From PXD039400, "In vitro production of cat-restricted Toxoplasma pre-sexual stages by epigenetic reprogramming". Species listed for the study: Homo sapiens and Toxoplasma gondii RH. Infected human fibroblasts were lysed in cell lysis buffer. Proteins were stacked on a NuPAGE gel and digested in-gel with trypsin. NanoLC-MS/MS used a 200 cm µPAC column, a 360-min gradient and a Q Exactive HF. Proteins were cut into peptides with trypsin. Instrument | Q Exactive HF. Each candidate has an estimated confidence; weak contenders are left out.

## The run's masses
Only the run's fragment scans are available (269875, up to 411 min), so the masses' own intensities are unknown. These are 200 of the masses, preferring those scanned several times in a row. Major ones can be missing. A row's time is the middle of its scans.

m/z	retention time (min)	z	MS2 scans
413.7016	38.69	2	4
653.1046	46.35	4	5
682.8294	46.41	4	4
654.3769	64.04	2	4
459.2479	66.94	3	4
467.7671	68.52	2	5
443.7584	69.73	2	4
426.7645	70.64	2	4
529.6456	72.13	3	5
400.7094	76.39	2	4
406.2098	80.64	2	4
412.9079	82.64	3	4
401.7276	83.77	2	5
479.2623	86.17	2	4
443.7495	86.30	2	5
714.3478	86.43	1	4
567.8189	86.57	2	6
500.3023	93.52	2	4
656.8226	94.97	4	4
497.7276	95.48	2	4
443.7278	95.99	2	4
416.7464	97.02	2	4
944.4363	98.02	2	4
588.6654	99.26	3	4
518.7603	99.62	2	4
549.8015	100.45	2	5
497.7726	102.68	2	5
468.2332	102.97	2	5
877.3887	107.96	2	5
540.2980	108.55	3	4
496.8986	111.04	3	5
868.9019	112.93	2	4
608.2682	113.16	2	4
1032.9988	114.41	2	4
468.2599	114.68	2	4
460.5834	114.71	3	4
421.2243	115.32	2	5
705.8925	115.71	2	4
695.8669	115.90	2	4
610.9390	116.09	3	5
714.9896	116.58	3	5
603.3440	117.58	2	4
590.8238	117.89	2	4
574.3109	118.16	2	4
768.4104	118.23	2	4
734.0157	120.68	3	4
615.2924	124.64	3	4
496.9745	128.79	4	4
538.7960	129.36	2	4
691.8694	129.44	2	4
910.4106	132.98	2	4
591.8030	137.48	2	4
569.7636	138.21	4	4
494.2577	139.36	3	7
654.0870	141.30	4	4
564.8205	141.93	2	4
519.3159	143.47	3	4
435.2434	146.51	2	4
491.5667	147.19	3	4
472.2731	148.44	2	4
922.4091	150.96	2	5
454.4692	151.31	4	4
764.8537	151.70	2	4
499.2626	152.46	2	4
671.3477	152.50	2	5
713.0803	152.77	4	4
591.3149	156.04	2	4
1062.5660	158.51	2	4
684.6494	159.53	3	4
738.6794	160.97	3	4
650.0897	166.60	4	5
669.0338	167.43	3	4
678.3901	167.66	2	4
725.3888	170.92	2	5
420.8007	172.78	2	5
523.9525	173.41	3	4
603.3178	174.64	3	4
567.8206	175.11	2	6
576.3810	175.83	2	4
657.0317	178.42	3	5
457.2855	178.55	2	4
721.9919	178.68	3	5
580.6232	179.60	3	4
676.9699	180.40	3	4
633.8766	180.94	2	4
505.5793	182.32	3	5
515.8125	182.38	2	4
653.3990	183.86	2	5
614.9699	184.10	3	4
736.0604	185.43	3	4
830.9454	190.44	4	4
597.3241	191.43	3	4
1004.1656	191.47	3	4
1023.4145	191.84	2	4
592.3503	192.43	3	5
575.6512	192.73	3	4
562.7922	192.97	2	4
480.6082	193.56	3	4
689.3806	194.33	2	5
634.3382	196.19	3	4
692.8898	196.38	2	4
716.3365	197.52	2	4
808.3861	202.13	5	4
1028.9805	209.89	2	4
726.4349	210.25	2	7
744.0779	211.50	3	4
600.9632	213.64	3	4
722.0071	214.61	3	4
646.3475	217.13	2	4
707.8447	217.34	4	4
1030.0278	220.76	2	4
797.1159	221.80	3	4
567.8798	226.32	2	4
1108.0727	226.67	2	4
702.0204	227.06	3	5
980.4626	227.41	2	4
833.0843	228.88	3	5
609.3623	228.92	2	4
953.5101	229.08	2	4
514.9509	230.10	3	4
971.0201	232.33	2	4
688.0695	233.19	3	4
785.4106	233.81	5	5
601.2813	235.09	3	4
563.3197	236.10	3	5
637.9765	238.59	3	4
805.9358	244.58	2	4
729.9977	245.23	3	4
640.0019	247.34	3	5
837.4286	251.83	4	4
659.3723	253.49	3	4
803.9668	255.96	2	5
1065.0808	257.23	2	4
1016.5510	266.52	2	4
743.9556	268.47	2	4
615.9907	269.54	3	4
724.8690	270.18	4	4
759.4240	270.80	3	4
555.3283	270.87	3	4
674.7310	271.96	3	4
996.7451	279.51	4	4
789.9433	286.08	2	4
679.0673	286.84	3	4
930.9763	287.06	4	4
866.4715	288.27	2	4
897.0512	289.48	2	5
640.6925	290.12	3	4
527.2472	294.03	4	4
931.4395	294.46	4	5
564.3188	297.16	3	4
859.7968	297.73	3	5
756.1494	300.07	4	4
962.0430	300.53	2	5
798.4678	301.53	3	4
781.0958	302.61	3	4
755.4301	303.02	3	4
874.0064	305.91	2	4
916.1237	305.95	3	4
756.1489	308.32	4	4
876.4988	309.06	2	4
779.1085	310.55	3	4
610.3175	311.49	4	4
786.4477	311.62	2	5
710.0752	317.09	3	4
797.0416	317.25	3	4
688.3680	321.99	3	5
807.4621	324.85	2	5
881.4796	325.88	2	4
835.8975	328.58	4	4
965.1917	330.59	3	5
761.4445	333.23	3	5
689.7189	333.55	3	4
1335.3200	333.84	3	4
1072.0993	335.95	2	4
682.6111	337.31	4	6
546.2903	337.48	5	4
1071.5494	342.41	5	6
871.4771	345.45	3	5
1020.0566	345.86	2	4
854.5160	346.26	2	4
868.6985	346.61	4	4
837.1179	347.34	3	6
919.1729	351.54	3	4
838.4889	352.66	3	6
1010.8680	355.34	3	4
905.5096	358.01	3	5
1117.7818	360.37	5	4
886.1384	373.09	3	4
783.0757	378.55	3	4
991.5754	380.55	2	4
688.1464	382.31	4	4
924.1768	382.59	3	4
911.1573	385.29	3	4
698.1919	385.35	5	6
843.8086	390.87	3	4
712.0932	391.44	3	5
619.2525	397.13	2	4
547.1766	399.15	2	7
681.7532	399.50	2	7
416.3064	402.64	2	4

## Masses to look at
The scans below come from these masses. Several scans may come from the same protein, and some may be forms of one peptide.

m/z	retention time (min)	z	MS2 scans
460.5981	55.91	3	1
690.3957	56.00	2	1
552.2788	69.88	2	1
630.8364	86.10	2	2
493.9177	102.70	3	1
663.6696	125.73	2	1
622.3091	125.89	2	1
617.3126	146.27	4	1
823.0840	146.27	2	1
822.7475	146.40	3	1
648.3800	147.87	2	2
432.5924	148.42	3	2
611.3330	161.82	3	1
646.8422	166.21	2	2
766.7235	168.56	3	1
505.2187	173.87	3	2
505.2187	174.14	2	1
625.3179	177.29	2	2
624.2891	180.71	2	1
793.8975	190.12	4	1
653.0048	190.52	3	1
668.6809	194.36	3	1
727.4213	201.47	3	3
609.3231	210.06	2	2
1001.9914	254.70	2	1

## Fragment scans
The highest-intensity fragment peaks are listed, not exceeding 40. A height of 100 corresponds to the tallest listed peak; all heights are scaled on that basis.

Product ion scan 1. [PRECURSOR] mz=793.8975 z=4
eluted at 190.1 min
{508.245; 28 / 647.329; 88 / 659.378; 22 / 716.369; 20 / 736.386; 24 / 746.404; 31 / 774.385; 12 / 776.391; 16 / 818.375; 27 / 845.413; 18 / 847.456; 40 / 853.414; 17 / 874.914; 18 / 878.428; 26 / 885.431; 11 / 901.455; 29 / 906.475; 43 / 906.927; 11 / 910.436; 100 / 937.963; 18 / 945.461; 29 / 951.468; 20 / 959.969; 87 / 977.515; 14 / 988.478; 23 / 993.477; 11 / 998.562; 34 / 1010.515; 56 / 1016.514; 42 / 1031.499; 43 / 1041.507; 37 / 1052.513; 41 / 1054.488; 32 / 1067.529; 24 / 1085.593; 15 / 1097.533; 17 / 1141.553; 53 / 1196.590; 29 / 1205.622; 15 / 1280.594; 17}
Peaks accounted for:
ion	m/z
y7	659.378
y8	746.404
y9	847.456
y10	1010.515
y11	1141.553
b15++	818.375
b16++	874.914
b17++	910.436
b18++	959.969
b19++	1016.514
Proposed peptide: ASM[Oxidation]ENQPHSKPLPSDIAVIMYTSGSTGLPK [90%]
From: Fatty acid CoA ligase Acsl3 (ACSL3, O95573, Homo sapiens)

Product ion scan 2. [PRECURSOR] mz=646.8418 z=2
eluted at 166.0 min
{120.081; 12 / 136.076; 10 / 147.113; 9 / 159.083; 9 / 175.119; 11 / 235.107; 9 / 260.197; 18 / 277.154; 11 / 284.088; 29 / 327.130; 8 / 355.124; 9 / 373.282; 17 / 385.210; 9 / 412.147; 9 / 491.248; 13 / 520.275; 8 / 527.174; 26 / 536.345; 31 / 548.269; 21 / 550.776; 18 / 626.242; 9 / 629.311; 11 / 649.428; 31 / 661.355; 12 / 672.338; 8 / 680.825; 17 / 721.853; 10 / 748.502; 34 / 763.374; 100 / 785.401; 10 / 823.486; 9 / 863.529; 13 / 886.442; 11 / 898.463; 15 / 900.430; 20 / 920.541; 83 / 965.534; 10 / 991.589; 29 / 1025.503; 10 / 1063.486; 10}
Peaks accounted for:
ion	m/z
y1	147.113
y2	260.197
y3	373.282
y4	536.345
y5	649.428
y6	748.502
y7	863.529
y8	920.541
y9	991.589
b3-H2O	284.088
b4-H2O	355.124
b5-H2O	412.147
b6-H2O	527.174
b7-H2O	626.242
LY internal	277.154
GDVL internal	385.210
DVLY internal	491.248
imm. Y	136.076
Proposed peptide: EGDAGDVLYILK [99%]
From: cGMP-dependent protein kinase (PKG, Q8MMZ7, Toxoplasma gondii)

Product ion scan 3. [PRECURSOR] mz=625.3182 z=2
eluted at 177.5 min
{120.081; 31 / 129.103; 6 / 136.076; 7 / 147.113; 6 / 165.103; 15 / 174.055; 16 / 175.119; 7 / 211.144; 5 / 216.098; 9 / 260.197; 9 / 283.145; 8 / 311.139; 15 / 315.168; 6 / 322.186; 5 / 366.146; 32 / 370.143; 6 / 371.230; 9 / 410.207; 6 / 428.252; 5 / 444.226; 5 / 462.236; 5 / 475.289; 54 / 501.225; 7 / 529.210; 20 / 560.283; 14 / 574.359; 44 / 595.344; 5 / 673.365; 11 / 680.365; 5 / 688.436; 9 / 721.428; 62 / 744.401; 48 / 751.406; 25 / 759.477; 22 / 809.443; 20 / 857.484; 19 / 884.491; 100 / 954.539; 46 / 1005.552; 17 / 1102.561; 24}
Peaks accounted for:
ion	m/z
y1	147.113
y2	260.197
y4	475.289
y5	574.359
y6	721.428
y7	884.491
y8	1102.561
b2	366.146
b3	529.210
y1-H2O	129.103
y3-NH3	371.230
SQ internal	216.098
YF-CO internal	283.145
YF internal	311.139
VSQ internal	315.168
YFV internal	410.207
VSQL internal	428.252
FVSQ internal	462.236
imm. F	120.081
imm. Y	136.076
Proposed peptide: FW[Dioxidation]YFVSQLK [90%]
From: Large ribosomal subunit protein eL20 (RPL18A, Q02543, Homo sapiens)

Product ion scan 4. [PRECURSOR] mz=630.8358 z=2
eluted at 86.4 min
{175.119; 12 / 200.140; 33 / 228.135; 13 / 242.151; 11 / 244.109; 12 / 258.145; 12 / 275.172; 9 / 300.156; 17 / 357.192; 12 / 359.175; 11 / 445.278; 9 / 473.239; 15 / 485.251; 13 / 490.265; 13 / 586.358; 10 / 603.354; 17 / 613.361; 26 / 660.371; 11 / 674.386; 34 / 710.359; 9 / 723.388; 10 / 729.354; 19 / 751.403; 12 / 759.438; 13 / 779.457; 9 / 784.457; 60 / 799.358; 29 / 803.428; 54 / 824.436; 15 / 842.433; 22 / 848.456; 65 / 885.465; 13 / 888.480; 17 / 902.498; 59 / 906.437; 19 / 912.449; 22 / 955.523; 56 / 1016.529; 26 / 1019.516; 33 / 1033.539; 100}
Peaks accounted for:
ion	m/z
y4	490.265
y5	603.354
y6	674.386
y7	803.428
y8	902.498
y9	1033.539
b2	228.135
b3	359.175
y4-NH3	473.239
y8-NH3	885.465
a2	200.140
VEA internal	300.156
Proposed peptide: NIMVEALQQSK [98%]
From: cGMP-dependent protein kinase (PKG, Q8MMZ7, Toxoplasma gondii)

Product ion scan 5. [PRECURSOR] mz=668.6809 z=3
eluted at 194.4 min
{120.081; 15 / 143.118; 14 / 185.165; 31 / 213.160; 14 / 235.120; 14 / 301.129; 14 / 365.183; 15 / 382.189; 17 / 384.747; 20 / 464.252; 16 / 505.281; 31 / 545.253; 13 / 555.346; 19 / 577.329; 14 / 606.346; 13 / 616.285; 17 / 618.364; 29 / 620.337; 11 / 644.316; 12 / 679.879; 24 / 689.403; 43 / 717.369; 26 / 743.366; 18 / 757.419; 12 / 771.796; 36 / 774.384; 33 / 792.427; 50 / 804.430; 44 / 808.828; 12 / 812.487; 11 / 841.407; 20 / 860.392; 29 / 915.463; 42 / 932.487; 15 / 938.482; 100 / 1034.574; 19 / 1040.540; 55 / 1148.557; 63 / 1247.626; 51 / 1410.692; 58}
Peaks accounted for:
ion	m/z
y4	505.281
y5	618.364
y6	689.403
y7	804.430
y8	932.487
y10	1148.557
y11	1247.626
y12	1410.692
y13++	774.384
b2	213.160
y8-NH3	915.463
a2	185.165
PH internal	235.120
HY internal	301.129
FPH internal	382.189
FPHY internal	545.253
imm. F	120.081
Proposed peptide: LVFPHYVTDQDAINLMK [99%]
From: cGMP-dependent protein kinase (PKG, Q8MMZ7, Toxoplasma gondii)

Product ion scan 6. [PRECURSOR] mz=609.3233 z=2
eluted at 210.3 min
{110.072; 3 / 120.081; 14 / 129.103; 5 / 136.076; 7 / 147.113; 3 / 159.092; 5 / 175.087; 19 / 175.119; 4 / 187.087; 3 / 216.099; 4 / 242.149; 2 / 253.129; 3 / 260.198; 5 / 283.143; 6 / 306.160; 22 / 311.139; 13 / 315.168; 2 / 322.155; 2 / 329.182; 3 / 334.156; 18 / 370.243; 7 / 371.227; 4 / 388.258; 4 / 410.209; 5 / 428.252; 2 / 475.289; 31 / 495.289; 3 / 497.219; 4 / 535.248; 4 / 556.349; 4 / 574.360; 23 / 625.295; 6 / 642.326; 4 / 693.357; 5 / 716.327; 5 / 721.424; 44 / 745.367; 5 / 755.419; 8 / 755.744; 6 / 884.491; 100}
Against scan 3, this peptide measures about 31.99 Da lighter. The peaks in common include scan 3's y1, y2, y4, y5, y6 and y7. Shifted by that mass: that scan's b2 to 334.156, b3 to 497.219.
Peaks accounted for:
ion	m/z
y1	147.113
y2	260.198
y3	388.258
y4	475.289
y5	574.360
y6	721.424
y7	884.491
b2	334.156
b3	497.219
y1-H2O	129.103
y3-H2O	370.243
y3-NH3	371.227
y5-H2O	556.349
a2	306.160
SQ internal	216.099
QL internal	242.149
YF-CO internal	283.143
YF internal	311.139
VSQ internal	315.168
SQL internal	329.182
YFV internal	410.209
VSQL internal	428.252
imm. F	120.081
imm. Y	136.076
imm. W	159.092
Proposed peptide: FWYFVSQLK [99%]
From: Large ribosomal subunit protein eL20 (RPL18A, Q02543, Homo sapiens)

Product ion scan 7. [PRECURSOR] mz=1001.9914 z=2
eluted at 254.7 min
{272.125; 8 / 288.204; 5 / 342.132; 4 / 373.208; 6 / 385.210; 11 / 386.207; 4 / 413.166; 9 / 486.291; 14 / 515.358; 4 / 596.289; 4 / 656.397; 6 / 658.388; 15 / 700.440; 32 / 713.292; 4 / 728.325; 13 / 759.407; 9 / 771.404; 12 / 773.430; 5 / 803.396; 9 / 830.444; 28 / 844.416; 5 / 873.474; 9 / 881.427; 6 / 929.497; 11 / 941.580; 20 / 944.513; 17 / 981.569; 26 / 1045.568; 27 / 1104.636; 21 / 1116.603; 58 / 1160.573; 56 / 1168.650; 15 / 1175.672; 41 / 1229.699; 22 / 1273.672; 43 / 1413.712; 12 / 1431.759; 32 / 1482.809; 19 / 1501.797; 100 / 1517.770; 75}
Peaks accounted for:
ion	m/z
y2	288.204
y5	658.388
y6	773.430
y7	830.444
y8	929.497
y10	1160.573
y11	1273.672
y13	1517.770
y13++	759.407
b7-NH3	713.292
VGD internal	272.125
VGDI internal	385.210
Proposed peptide: NAGENPFLC[Carbamidomethyl]AVGDIQEIR [90%]
From: Sulfite exporter TauE/SafE protein (BN1205_095320, A0A0F7V4L9, Toxoplasma gondii)

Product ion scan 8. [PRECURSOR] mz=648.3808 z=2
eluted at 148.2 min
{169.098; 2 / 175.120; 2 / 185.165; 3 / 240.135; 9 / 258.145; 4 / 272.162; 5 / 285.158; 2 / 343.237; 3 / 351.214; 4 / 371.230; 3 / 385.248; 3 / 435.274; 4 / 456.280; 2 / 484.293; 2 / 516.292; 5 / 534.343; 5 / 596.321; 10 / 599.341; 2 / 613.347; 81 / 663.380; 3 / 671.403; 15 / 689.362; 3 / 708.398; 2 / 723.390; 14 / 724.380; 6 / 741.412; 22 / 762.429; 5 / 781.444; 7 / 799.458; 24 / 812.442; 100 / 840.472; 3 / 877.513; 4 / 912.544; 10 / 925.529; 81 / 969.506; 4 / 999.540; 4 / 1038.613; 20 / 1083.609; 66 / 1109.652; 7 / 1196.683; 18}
Peaks accounted for:
ion	m/z
y1	175.120
y3	435.274
y4	534.343
y5	671.403
y6	799.458
y7	912.544
y9	1083.609
y10	1196.683
b7	762.429
a2	185.165
LGN internal	285.158
Proposed peptide: VLGNLQHVLFR [90%]
From: cGMP-dependent protein kinase (PKG, Q8MMZ7, Toxoplasma gondii)

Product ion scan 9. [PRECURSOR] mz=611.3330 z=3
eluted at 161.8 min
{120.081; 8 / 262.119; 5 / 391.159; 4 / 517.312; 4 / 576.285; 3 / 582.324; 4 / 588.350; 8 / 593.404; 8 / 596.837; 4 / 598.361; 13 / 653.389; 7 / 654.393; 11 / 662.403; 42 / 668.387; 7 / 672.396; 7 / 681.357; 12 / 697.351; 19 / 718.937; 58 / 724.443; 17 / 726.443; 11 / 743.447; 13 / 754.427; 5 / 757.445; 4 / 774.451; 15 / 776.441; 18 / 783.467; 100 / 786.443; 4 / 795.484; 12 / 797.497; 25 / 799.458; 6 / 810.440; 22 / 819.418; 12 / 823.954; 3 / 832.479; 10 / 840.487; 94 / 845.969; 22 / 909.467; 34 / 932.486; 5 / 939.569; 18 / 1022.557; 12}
Peaks accounted for:
ion	m/z
y6	681.357
y8	909.467
y9	1022.557
b6	697.351
b7	810.440
Proposed peptide: DLKPENILLDSQGYVK [90%]
From: cGMP-dependent protein kinase (PKG, Q8MMZ7, Toxoplasma gondii)

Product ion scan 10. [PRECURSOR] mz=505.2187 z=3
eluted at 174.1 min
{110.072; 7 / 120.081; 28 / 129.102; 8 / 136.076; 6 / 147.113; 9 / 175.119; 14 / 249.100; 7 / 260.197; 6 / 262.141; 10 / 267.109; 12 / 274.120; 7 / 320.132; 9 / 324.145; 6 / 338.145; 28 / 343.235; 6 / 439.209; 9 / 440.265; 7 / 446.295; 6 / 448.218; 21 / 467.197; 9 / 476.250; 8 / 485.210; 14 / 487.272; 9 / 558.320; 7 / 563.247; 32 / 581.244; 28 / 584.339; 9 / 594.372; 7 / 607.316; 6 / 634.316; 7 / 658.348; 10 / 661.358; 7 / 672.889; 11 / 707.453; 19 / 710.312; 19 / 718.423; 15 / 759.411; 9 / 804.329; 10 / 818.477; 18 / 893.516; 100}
Peaks accounted for:
ion	m/z
y1	147.113
y2	262.141
y3	448.218
y4	563.247
y5	710.312
b2	267.109
b3	338.145
b4	485.210
b7	804.329
y1-H2O	129.102
b2-H2O	249.100
b3-H2O	320.132
b4-H2O	467.197
imm. H	110.072
imm. F	120.081
Proposed peptide: EHAFFGDFDWDK [99%]
From: cGMP-dependent protein kinase (PKG, Q8MMZ7, Toxoplasma gondii)

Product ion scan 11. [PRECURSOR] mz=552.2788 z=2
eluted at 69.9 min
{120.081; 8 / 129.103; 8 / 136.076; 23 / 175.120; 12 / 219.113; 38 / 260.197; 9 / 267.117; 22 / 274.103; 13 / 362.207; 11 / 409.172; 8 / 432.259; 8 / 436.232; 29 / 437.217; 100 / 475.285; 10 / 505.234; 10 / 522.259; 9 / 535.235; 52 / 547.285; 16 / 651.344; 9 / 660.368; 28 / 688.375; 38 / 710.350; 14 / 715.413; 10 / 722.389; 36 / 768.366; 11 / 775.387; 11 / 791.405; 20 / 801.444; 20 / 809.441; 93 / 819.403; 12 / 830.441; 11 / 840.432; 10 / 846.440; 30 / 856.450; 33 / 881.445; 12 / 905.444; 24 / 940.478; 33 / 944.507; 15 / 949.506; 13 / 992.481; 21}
Peaks accounted for:
ion	m/z
y2	260.197
y7	809.441
y8	940.478
y1-H2O	129.103
a2	267.117
SGE internal	274.103
imm. Y	136.076
Proposed peptide: YMSGEYIIK [90%]
From: cGMP-dependent protein kinase (PKG, Q8MMZ7, Toxoplasma gondii)

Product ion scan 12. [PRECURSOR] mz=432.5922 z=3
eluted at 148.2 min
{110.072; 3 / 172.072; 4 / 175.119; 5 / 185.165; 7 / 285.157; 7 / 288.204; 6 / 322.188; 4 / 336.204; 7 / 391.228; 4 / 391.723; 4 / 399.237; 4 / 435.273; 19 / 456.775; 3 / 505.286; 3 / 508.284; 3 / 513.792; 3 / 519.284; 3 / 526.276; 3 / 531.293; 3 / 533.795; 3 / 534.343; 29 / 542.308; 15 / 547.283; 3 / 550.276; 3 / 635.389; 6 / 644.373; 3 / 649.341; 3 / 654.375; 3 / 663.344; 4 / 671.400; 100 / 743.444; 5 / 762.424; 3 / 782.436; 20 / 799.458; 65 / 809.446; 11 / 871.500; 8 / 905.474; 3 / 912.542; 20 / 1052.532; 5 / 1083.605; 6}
Same neutral mass as scan 8, at another charge and at about the same time. Recurring here: that scan's b7, y1, y3, y4, y5, y6, y7 and y9.
Peaks accounted for:
ion	m/z
y1	175.119
y2	322.188
y3	435.273
y4	534.343
y5	671.400
y5++	336.204
y6	799.458
y7	912.542
y7++	456.775
y8++	513.792
y9	1083.605
y9++	542.308
b7	762.424
y5-NH3	654.375
y6-NH3	782.436
y6-NH3++	391.723
y8-NH3++	505.286
y9-NH3++	533.795
a2	185.165
GN internal	172.072
LGN internal	285.157
imm. H	110.072
Proposed peptide: VLGNLQHVLFR [99%]
From: cGMP-dependent protein kinase (PKG, Q8MMZ7, Toxoplasma gondii)

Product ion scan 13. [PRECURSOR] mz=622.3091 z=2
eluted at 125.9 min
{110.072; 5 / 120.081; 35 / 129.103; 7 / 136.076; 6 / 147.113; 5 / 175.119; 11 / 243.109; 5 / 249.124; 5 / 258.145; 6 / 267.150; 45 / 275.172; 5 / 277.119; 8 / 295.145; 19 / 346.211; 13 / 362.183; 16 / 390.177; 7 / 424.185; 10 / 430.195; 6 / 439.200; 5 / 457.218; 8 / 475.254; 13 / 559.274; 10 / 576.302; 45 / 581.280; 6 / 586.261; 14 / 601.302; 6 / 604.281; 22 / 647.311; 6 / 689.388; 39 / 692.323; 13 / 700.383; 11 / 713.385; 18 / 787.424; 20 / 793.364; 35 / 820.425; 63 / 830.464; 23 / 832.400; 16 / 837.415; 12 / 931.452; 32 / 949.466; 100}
Peaks accounted for:
ion	m/z
y1	147.113
y2	275.172
y3	346.211
y4	475.254
y5	576.302
y6	689.388
y7	820.425
y8	949.466
b2	295.145
b3	424.185
y1-H2O	129.103
y2-NH3	258.145
y5-NH3	559.274
y8-H2O	931.452
a2	267.150
FE-CO internal	249.124
FE internal	277.119
TEAQ internal	430.195
imm. F	120.081
Proposed peptide: FFEMLTEAQK [99%]
From: cGMP-dependent protein kinase (PKG, Q8MMZ7, Toxoplasma gondii)

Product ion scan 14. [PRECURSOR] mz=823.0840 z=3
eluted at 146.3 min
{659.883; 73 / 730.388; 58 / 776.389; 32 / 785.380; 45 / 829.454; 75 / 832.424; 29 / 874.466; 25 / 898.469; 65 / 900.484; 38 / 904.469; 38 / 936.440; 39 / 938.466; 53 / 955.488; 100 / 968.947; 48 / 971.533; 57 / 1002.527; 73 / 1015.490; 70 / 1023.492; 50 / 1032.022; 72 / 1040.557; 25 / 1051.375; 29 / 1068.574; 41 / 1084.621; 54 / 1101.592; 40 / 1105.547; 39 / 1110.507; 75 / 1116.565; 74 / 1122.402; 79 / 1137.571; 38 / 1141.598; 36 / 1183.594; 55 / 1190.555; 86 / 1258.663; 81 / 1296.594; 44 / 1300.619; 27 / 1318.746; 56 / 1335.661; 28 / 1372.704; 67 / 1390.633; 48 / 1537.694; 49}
Peaks accounted for:
ion	m/z
y7	904.469
y10	1258.663
y11	1372.704
y14++	874.466
y17++	1032.022
y18++	1105.547
y17-NH3++	1023.492
b11-H2O	1190.555
Proposed peptide: GQAFGEEYVLNPTRPFNHYVK selected as M+1 [90%]
From: cGMP-dependent protein kinase (PKG, Q8MMZ7, Toxoplasma gondii)

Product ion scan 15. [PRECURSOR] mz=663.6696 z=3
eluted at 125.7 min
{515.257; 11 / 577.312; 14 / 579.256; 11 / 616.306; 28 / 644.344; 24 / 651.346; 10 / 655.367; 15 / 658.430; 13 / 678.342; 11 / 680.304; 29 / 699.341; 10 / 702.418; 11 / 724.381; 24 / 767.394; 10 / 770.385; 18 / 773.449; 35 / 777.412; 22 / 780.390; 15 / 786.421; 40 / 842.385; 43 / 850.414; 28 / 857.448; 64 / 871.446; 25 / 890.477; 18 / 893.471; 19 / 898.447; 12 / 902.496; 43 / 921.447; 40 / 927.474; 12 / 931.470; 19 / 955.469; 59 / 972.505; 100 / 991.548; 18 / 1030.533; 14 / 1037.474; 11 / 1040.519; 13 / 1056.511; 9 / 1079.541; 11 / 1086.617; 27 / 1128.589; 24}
Peaks accounted for:
ion	m/z
y5	579.256
y6	680.304
y8	850.414
y9	921.447
b8	842.385
b9	955.469
y5-CH4SO	515.257
y6-CH4SO	616.306
y9-CH4SO	857.448
b6-CH4SO	577.312
a9	927.474
Proposed peptide: GVM[Oxidation]ISHSNIIAGITGM[Oxidation]AER [90%]
From: Fatty acid CoA ligase Acsl3 (ACSL3, O95573, Homo sapiens)

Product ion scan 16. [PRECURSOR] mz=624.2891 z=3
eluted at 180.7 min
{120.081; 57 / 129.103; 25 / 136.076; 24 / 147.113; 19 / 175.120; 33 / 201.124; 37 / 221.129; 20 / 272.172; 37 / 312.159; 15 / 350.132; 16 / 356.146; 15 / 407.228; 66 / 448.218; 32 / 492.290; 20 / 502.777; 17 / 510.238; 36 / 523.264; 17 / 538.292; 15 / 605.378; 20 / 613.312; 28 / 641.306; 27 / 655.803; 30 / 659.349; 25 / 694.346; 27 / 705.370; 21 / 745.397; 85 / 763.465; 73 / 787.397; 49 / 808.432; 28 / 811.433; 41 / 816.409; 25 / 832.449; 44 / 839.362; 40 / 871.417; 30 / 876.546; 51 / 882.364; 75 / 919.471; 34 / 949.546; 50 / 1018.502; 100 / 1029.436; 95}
Peaks accounted for:
ion	m/z
y1	147.113
y3	448.218
y7	882.364
y8	1029.436
b5++	312.159
b6	694.346
b9++	523.264
y1-H2O	129.103
a2	201.124
imm. F	120.081
Proposed peptide: DIKEHAFFGDFDWDK selected as M+1 [99%]
From: cGMP-dependent protein kinase (PKG, Q8MMZ7, Toxoplasma gondii)

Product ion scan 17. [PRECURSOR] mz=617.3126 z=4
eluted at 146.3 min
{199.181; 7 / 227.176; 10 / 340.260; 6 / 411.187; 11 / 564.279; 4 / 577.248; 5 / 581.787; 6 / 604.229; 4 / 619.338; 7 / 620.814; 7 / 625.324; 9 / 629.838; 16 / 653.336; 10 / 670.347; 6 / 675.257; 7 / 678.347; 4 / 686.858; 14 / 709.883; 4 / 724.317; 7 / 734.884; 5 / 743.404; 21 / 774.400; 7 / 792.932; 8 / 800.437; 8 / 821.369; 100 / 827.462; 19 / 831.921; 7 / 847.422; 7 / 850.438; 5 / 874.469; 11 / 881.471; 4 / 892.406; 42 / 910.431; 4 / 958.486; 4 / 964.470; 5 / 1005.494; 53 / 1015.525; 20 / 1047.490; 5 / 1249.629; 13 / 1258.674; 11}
Peaks accounted for:
ion	m/z
y10	1258.674
y10++	629.838
y11++	686.858
y12++	743.404
y13++	792.932
y14++	874.469
y11-NH3++	678.347
y12-NH3++	734.884
Proposed peptide: GQAFGEEYVLNPTRPFNHYVK [90%]
From: cGMP-dependent protein kinase (PKG, Q8MMZ7, Toxoplasma gondii)

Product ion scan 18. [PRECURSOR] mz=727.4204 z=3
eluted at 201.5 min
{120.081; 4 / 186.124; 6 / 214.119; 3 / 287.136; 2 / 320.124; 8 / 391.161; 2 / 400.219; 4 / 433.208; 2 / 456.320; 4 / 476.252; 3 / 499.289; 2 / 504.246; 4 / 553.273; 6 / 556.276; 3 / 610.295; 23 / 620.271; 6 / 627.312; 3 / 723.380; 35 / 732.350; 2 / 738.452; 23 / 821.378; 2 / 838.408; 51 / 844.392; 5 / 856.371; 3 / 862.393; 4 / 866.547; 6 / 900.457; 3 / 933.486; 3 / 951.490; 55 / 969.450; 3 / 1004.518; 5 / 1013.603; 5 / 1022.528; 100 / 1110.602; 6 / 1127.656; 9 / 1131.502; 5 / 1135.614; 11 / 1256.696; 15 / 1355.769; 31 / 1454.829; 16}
Peaks accounted for:
ion	m/z
y4	456.320
y7	738.452
y8	866.547
y9	1013.603
y10	1127.656
y11	1256.696
y12	1355.769
y13	1454.829
b2	214.119
a2	186.124
TNA internal	287.136
ENF internal	391.161
ITNA internal	400.219
imm. F	120.081
Proposed peptide: NVITNALVVENFKPGQPIVK [90%]
From: cGMP-dependent protein kinase (PKG, Q8MMZ7, Toxoplasma gondii)
Further peaks fit a co-eluting peptide: GDFIALDLGGSSFR [z=2] - b3 320.124, b4 433.208, b5 504.246, y5 553.273, y6 610.295, y7 723.380, y8 838.408, y9 951.490, y10 1022.528, y11 1135.614

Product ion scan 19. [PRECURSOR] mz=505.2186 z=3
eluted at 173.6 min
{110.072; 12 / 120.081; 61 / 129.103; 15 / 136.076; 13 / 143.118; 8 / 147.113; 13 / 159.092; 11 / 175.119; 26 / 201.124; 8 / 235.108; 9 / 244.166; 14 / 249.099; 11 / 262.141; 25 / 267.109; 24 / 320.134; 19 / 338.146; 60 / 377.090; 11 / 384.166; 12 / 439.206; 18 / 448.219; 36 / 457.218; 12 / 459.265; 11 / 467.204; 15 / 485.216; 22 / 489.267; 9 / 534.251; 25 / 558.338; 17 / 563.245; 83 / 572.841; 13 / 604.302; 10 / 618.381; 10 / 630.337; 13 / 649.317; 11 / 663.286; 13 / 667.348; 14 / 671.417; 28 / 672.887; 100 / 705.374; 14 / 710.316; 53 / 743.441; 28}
The same precursor as scan 10. Shared peaks include scan 10's b2, b3, b4, y1, y2, y3, y4 and y5.
Peaks accounted for:
ion	m/z
y1	147.113
y2	262.141
y3	448.219
y4	563.245
y5	710.316
b2	267.109
b3	338.146
b4	485.216
y1-H2O	129.103
b2-H2O	249.099
b3-H2O	320.134
b4-H2O	467.204
a4	457.218
imm. H	110.072
imm. F	120.081
imm. W	159.092
Proposed peptide: EHAFFGDFDWDK [99%]
From: cGMP-dependent protein kinase (PKG, Q8MMZ7, Toxoplasma gondii)

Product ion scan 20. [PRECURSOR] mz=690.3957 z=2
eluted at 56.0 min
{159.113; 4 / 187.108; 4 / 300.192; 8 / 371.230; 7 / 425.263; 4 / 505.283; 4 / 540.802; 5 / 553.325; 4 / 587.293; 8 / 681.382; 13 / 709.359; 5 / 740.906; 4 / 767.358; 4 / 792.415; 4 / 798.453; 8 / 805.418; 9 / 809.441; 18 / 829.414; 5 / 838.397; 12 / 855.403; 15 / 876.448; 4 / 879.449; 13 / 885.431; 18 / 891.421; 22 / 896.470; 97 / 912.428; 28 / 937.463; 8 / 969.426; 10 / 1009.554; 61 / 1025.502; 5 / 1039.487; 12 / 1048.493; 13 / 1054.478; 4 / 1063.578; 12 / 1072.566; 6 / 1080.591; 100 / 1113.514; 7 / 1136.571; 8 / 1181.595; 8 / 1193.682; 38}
Peaks accounted for:
ion	m/z
y3	425.263
y4	553.325
y5	681.382
y6	809.441
y7	896.470
y8	1009.554
y8++	505.283
y9	1080.591
y9++	540.802
y10	1193.682
b2	187.108
b3	300.192
b4	371.230
y6-NH3	792.415
y7-NH3	879.449
y9-NH3	1063.578
a2	159.113
Proposed peptide: SVIALSQQQHIR [99%]
From: cGMP-dependent protein kinase (PKG, Q8MMZ7, Toxoplasma gondii)

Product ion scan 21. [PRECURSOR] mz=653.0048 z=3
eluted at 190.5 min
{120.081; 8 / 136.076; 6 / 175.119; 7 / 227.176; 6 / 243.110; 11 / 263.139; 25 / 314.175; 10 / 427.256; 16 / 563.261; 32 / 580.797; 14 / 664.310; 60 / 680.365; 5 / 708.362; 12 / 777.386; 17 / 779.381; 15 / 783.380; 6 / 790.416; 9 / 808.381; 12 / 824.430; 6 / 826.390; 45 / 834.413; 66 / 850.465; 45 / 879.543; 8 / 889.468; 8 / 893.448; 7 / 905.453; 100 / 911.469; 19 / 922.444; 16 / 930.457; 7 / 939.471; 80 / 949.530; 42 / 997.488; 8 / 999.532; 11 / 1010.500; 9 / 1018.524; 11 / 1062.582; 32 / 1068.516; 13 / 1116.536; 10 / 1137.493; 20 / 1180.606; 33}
Peaks accounted for:
ion	m/z
y1	175.119
y5	563.261
y6	664.310
y7	777.386
y8	834.413
y9	905.453
y10	1018.524
b8	826.390
b9	939.471
b12	1180.606
b8-H2O	808.381
b9-NH3	922.444
II internal	227.176
Proposed peptide: GVMISHSNIIAGITGMAER [90%]
From: Fatty acid CoA ligase Acsl3 (ACSL3, O95573, Homo sapiens)

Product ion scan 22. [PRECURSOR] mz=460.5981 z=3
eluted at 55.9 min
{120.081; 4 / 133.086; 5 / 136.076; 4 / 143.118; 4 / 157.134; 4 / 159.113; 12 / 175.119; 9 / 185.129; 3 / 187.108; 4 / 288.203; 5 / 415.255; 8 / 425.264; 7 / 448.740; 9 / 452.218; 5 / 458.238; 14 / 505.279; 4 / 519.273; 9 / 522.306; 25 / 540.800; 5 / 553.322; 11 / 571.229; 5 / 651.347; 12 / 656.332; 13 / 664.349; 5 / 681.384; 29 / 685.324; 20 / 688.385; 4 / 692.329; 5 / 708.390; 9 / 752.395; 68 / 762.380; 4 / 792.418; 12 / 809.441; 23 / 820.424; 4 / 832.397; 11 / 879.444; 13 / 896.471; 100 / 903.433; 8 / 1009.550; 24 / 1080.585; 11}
Same neutral mass as scan 20, in a different charge state and at about the same time. The peaks in common include scan 20's y4, y5, y6, y7, y8, y8++, y9 and y9++.
Peaks accounted for:
ion	m/z
y1	175.119
y2	288.203
y3	425.264
y4	553.322
y5	681.384
y6	809.441
y7	896.471
y7++	448.740
y8	1009.550
y8++	505.279
y9	1080.585
y9++	540.800
b2	187.108
y5-NH3	664.349
y6-NH3	792.418
y7-NH3	879.444
a2	159.113
IA-CO internal	157.134
IA internal	185.129
Proposed peptide: SVIALSQQQHIR [99%]
From: cGMP-dependent protein kinase (PKG, Q8MMZ7, Toxoplasma gondii)

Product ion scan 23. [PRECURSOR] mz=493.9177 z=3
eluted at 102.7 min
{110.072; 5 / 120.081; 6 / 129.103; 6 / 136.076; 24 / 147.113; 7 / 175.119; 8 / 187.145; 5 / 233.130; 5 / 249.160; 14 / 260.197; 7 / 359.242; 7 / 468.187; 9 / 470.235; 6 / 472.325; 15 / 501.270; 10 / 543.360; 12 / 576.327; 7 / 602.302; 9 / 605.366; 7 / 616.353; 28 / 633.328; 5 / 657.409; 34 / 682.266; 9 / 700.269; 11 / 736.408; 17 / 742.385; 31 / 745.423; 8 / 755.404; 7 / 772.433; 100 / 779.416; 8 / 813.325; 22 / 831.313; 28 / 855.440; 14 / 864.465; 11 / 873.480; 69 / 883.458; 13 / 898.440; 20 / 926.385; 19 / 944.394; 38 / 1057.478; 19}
Peaks accounted for:
ion	m/z
y1	147.113
y2	260.197
y3++	187.145
y5	605.366
y6	736.408
y7	864.465
y8++	501.270
y10++	602.302
y1-H2O	129.103
a2	249.160
imm. H	110.072
imm. Y	136.076
Proposed peptide: YLSDHQMTMLIK [99%]
From: cGMP-dependent protein kinase (PKG, Q8MMZ7, Toxoplasma gondii)

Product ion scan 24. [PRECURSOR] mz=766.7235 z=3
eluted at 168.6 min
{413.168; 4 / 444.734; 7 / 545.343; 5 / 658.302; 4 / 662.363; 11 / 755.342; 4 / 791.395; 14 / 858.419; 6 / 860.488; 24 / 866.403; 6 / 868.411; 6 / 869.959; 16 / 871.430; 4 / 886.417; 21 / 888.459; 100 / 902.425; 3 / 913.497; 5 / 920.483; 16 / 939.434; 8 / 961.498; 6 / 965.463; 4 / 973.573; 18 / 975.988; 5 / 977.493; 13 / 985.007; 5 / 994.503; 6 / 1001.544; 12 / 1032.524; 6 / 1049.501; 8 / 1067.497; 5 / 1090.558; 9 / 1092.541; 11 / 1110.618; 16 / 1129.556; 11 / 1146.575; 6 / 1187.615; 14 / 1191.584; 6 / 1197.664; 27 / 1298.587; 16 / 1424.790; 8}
Peaks accounted for:
ion	m/z
y5	545.343
y8	860.488
y9	973.573
y11	1197.664
y13	1424.790
y16++	869.959
y17++	920.483
y18++	985.007
b16-H2O++	868.411
Proposed peptide: LSEETGQENLSHLSLDLTGVR [90%]
From: Sulfite exporter TauE/SafE protein (BN1205_095320, A0A0F7V4L9, Toxoplasma gondii)

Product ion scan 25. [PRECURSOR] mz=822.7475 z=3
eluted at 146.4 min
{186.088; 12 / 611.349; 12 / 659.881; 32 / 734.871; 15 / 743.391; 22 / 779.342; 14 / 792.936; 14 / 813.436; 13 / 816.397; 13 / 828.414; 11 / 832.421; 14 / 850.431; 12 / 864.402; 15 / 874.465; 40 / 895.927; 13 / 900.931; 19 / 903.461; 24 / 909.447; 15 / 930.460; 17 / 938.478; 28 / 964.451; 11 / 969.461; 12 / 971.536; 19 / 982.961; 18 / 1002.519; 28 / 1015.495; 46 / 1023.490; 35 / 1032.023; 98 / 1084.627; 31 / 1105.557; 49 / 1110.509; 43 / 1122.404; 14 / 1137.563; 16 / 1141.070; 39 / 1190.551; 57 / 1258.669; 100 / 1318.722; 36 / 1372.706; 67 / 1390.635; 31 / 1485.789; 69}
Same neutral mass as scan 17, at another charge and at about the same time. The peaks in common include that scan's y10, y12++, y13++ and y14++.
Peaks accounted for:
ion	m/z
y10	1258.669
y11	1372.706
y12	1485.789
y12++	743.391
y13++	792.936
y14++	874.465
y17++	1032.023
y18++	1105.557
y19++	1141.070
b2	186.088
y15-NH3++	930.460
y17-NH3++	1023.490
b11-H2O	1190.551
Proposed peptide: GQAFGEEYVLNPTRPFNHYVK [90%]
From: cGMP-dependent protein kinase (PKG, Q8MMZ7, Toxoplasma gondii)

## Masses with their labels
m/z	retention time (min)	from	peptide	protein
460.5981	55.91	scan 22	SVIALSQQQHIR	PKG
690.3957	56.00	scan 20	SVIALSQQQHIR	PKG
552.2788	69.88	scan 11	YMSGEYIIK	PKG
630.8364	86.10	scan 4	NIMVEALQQSK	PKG
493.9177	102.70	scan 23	YLSDHQMTMLIK	PKG
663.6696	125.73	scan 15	GVM[Oxidation]ISHSNIIAGITGM[Oxidation]AER	ACSL3
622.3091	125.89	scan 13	FFEMLTEAQK	PKG
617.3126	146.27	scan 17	GQAFGEEYVLNPTRPFNHYVK	PKG
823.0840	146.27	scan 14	GQAFGEEYVLNPTRPFNHYVK selected as M+1	PKG
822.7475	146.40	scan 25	GQAFGEEYVLNPTRPFNHYVK	PKG
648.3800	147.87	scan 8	VLGNLQHVLFR	PKG
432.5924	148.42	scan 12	VLGNLQHVLFR	PKG
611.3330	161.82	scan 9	DLKPENILLDSQGYVK	PKG
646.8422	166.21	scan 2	EGDAGDVLYILK	PKG
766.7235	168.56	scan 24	LSEETGQENLSHLSLDLTGVR	Sulfite exporter TauE/SafE protein (A0A0F7V4L9)
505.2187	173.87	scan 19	EHAFFGDFDWDK	PKG
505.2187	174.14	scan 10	EHAFFGDFDWDK	PKG
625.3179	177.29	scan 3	FW[Dioxidation]YFVSQLK	RPL18A
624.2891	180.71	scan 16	DIKEHAFFGDFDWDK selected as M+1	PKG
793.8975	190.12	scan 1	ASM[Oxidation]ENQPHSKPLPSDIAVIMYTSGSTGLPK	ACSL3
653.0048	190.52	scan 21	GVMISHSNIIAGITGMAER	ACSL3
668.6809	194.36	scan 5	LVFPHYVTDQDAINLMK	PKG
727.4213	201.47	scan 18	NVITNALVVENFKPGQPIVK	PKG
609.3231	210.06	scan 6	FWYFVSQLK	RPL18A
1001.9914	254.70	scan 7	NAGENPFLC[Carbamidomethyl]AVGDIQEIR	Sulfite exporter TauE/SafE protein (A0A0F7V4L9)

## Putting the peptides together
- Scans 1, 15 and 21: 2 peptides of Fatty acid CoA ligase Acsl3 (ACSL3, O95573, Homo sapiens). These scans cover residues 266-314 of its 720 residues.
- Scans 2, 4, 5, 8, 9, 10, 11, 12, 13, 14, 16, 17, 18, 19, 20, 22, 23 and 25: 13 peptides of cGMP-dependent protein kinase (PKG, Q8MMZ7, Toxoplasma gondii). These scans cover residues 308-349, 405-426, 499-519, 564-575, 582-590, 719-730, 807-822, 898-914 and 934-948 of its 994 residues.
- Scans 7 and 24: 2 peptides of Sulfite exporter TauE/SafE protein (BN1205_095320, A0A0F7V4L9, Toxoplasma gondii). These scans cover residues 1434-1472 of its 1659 residues.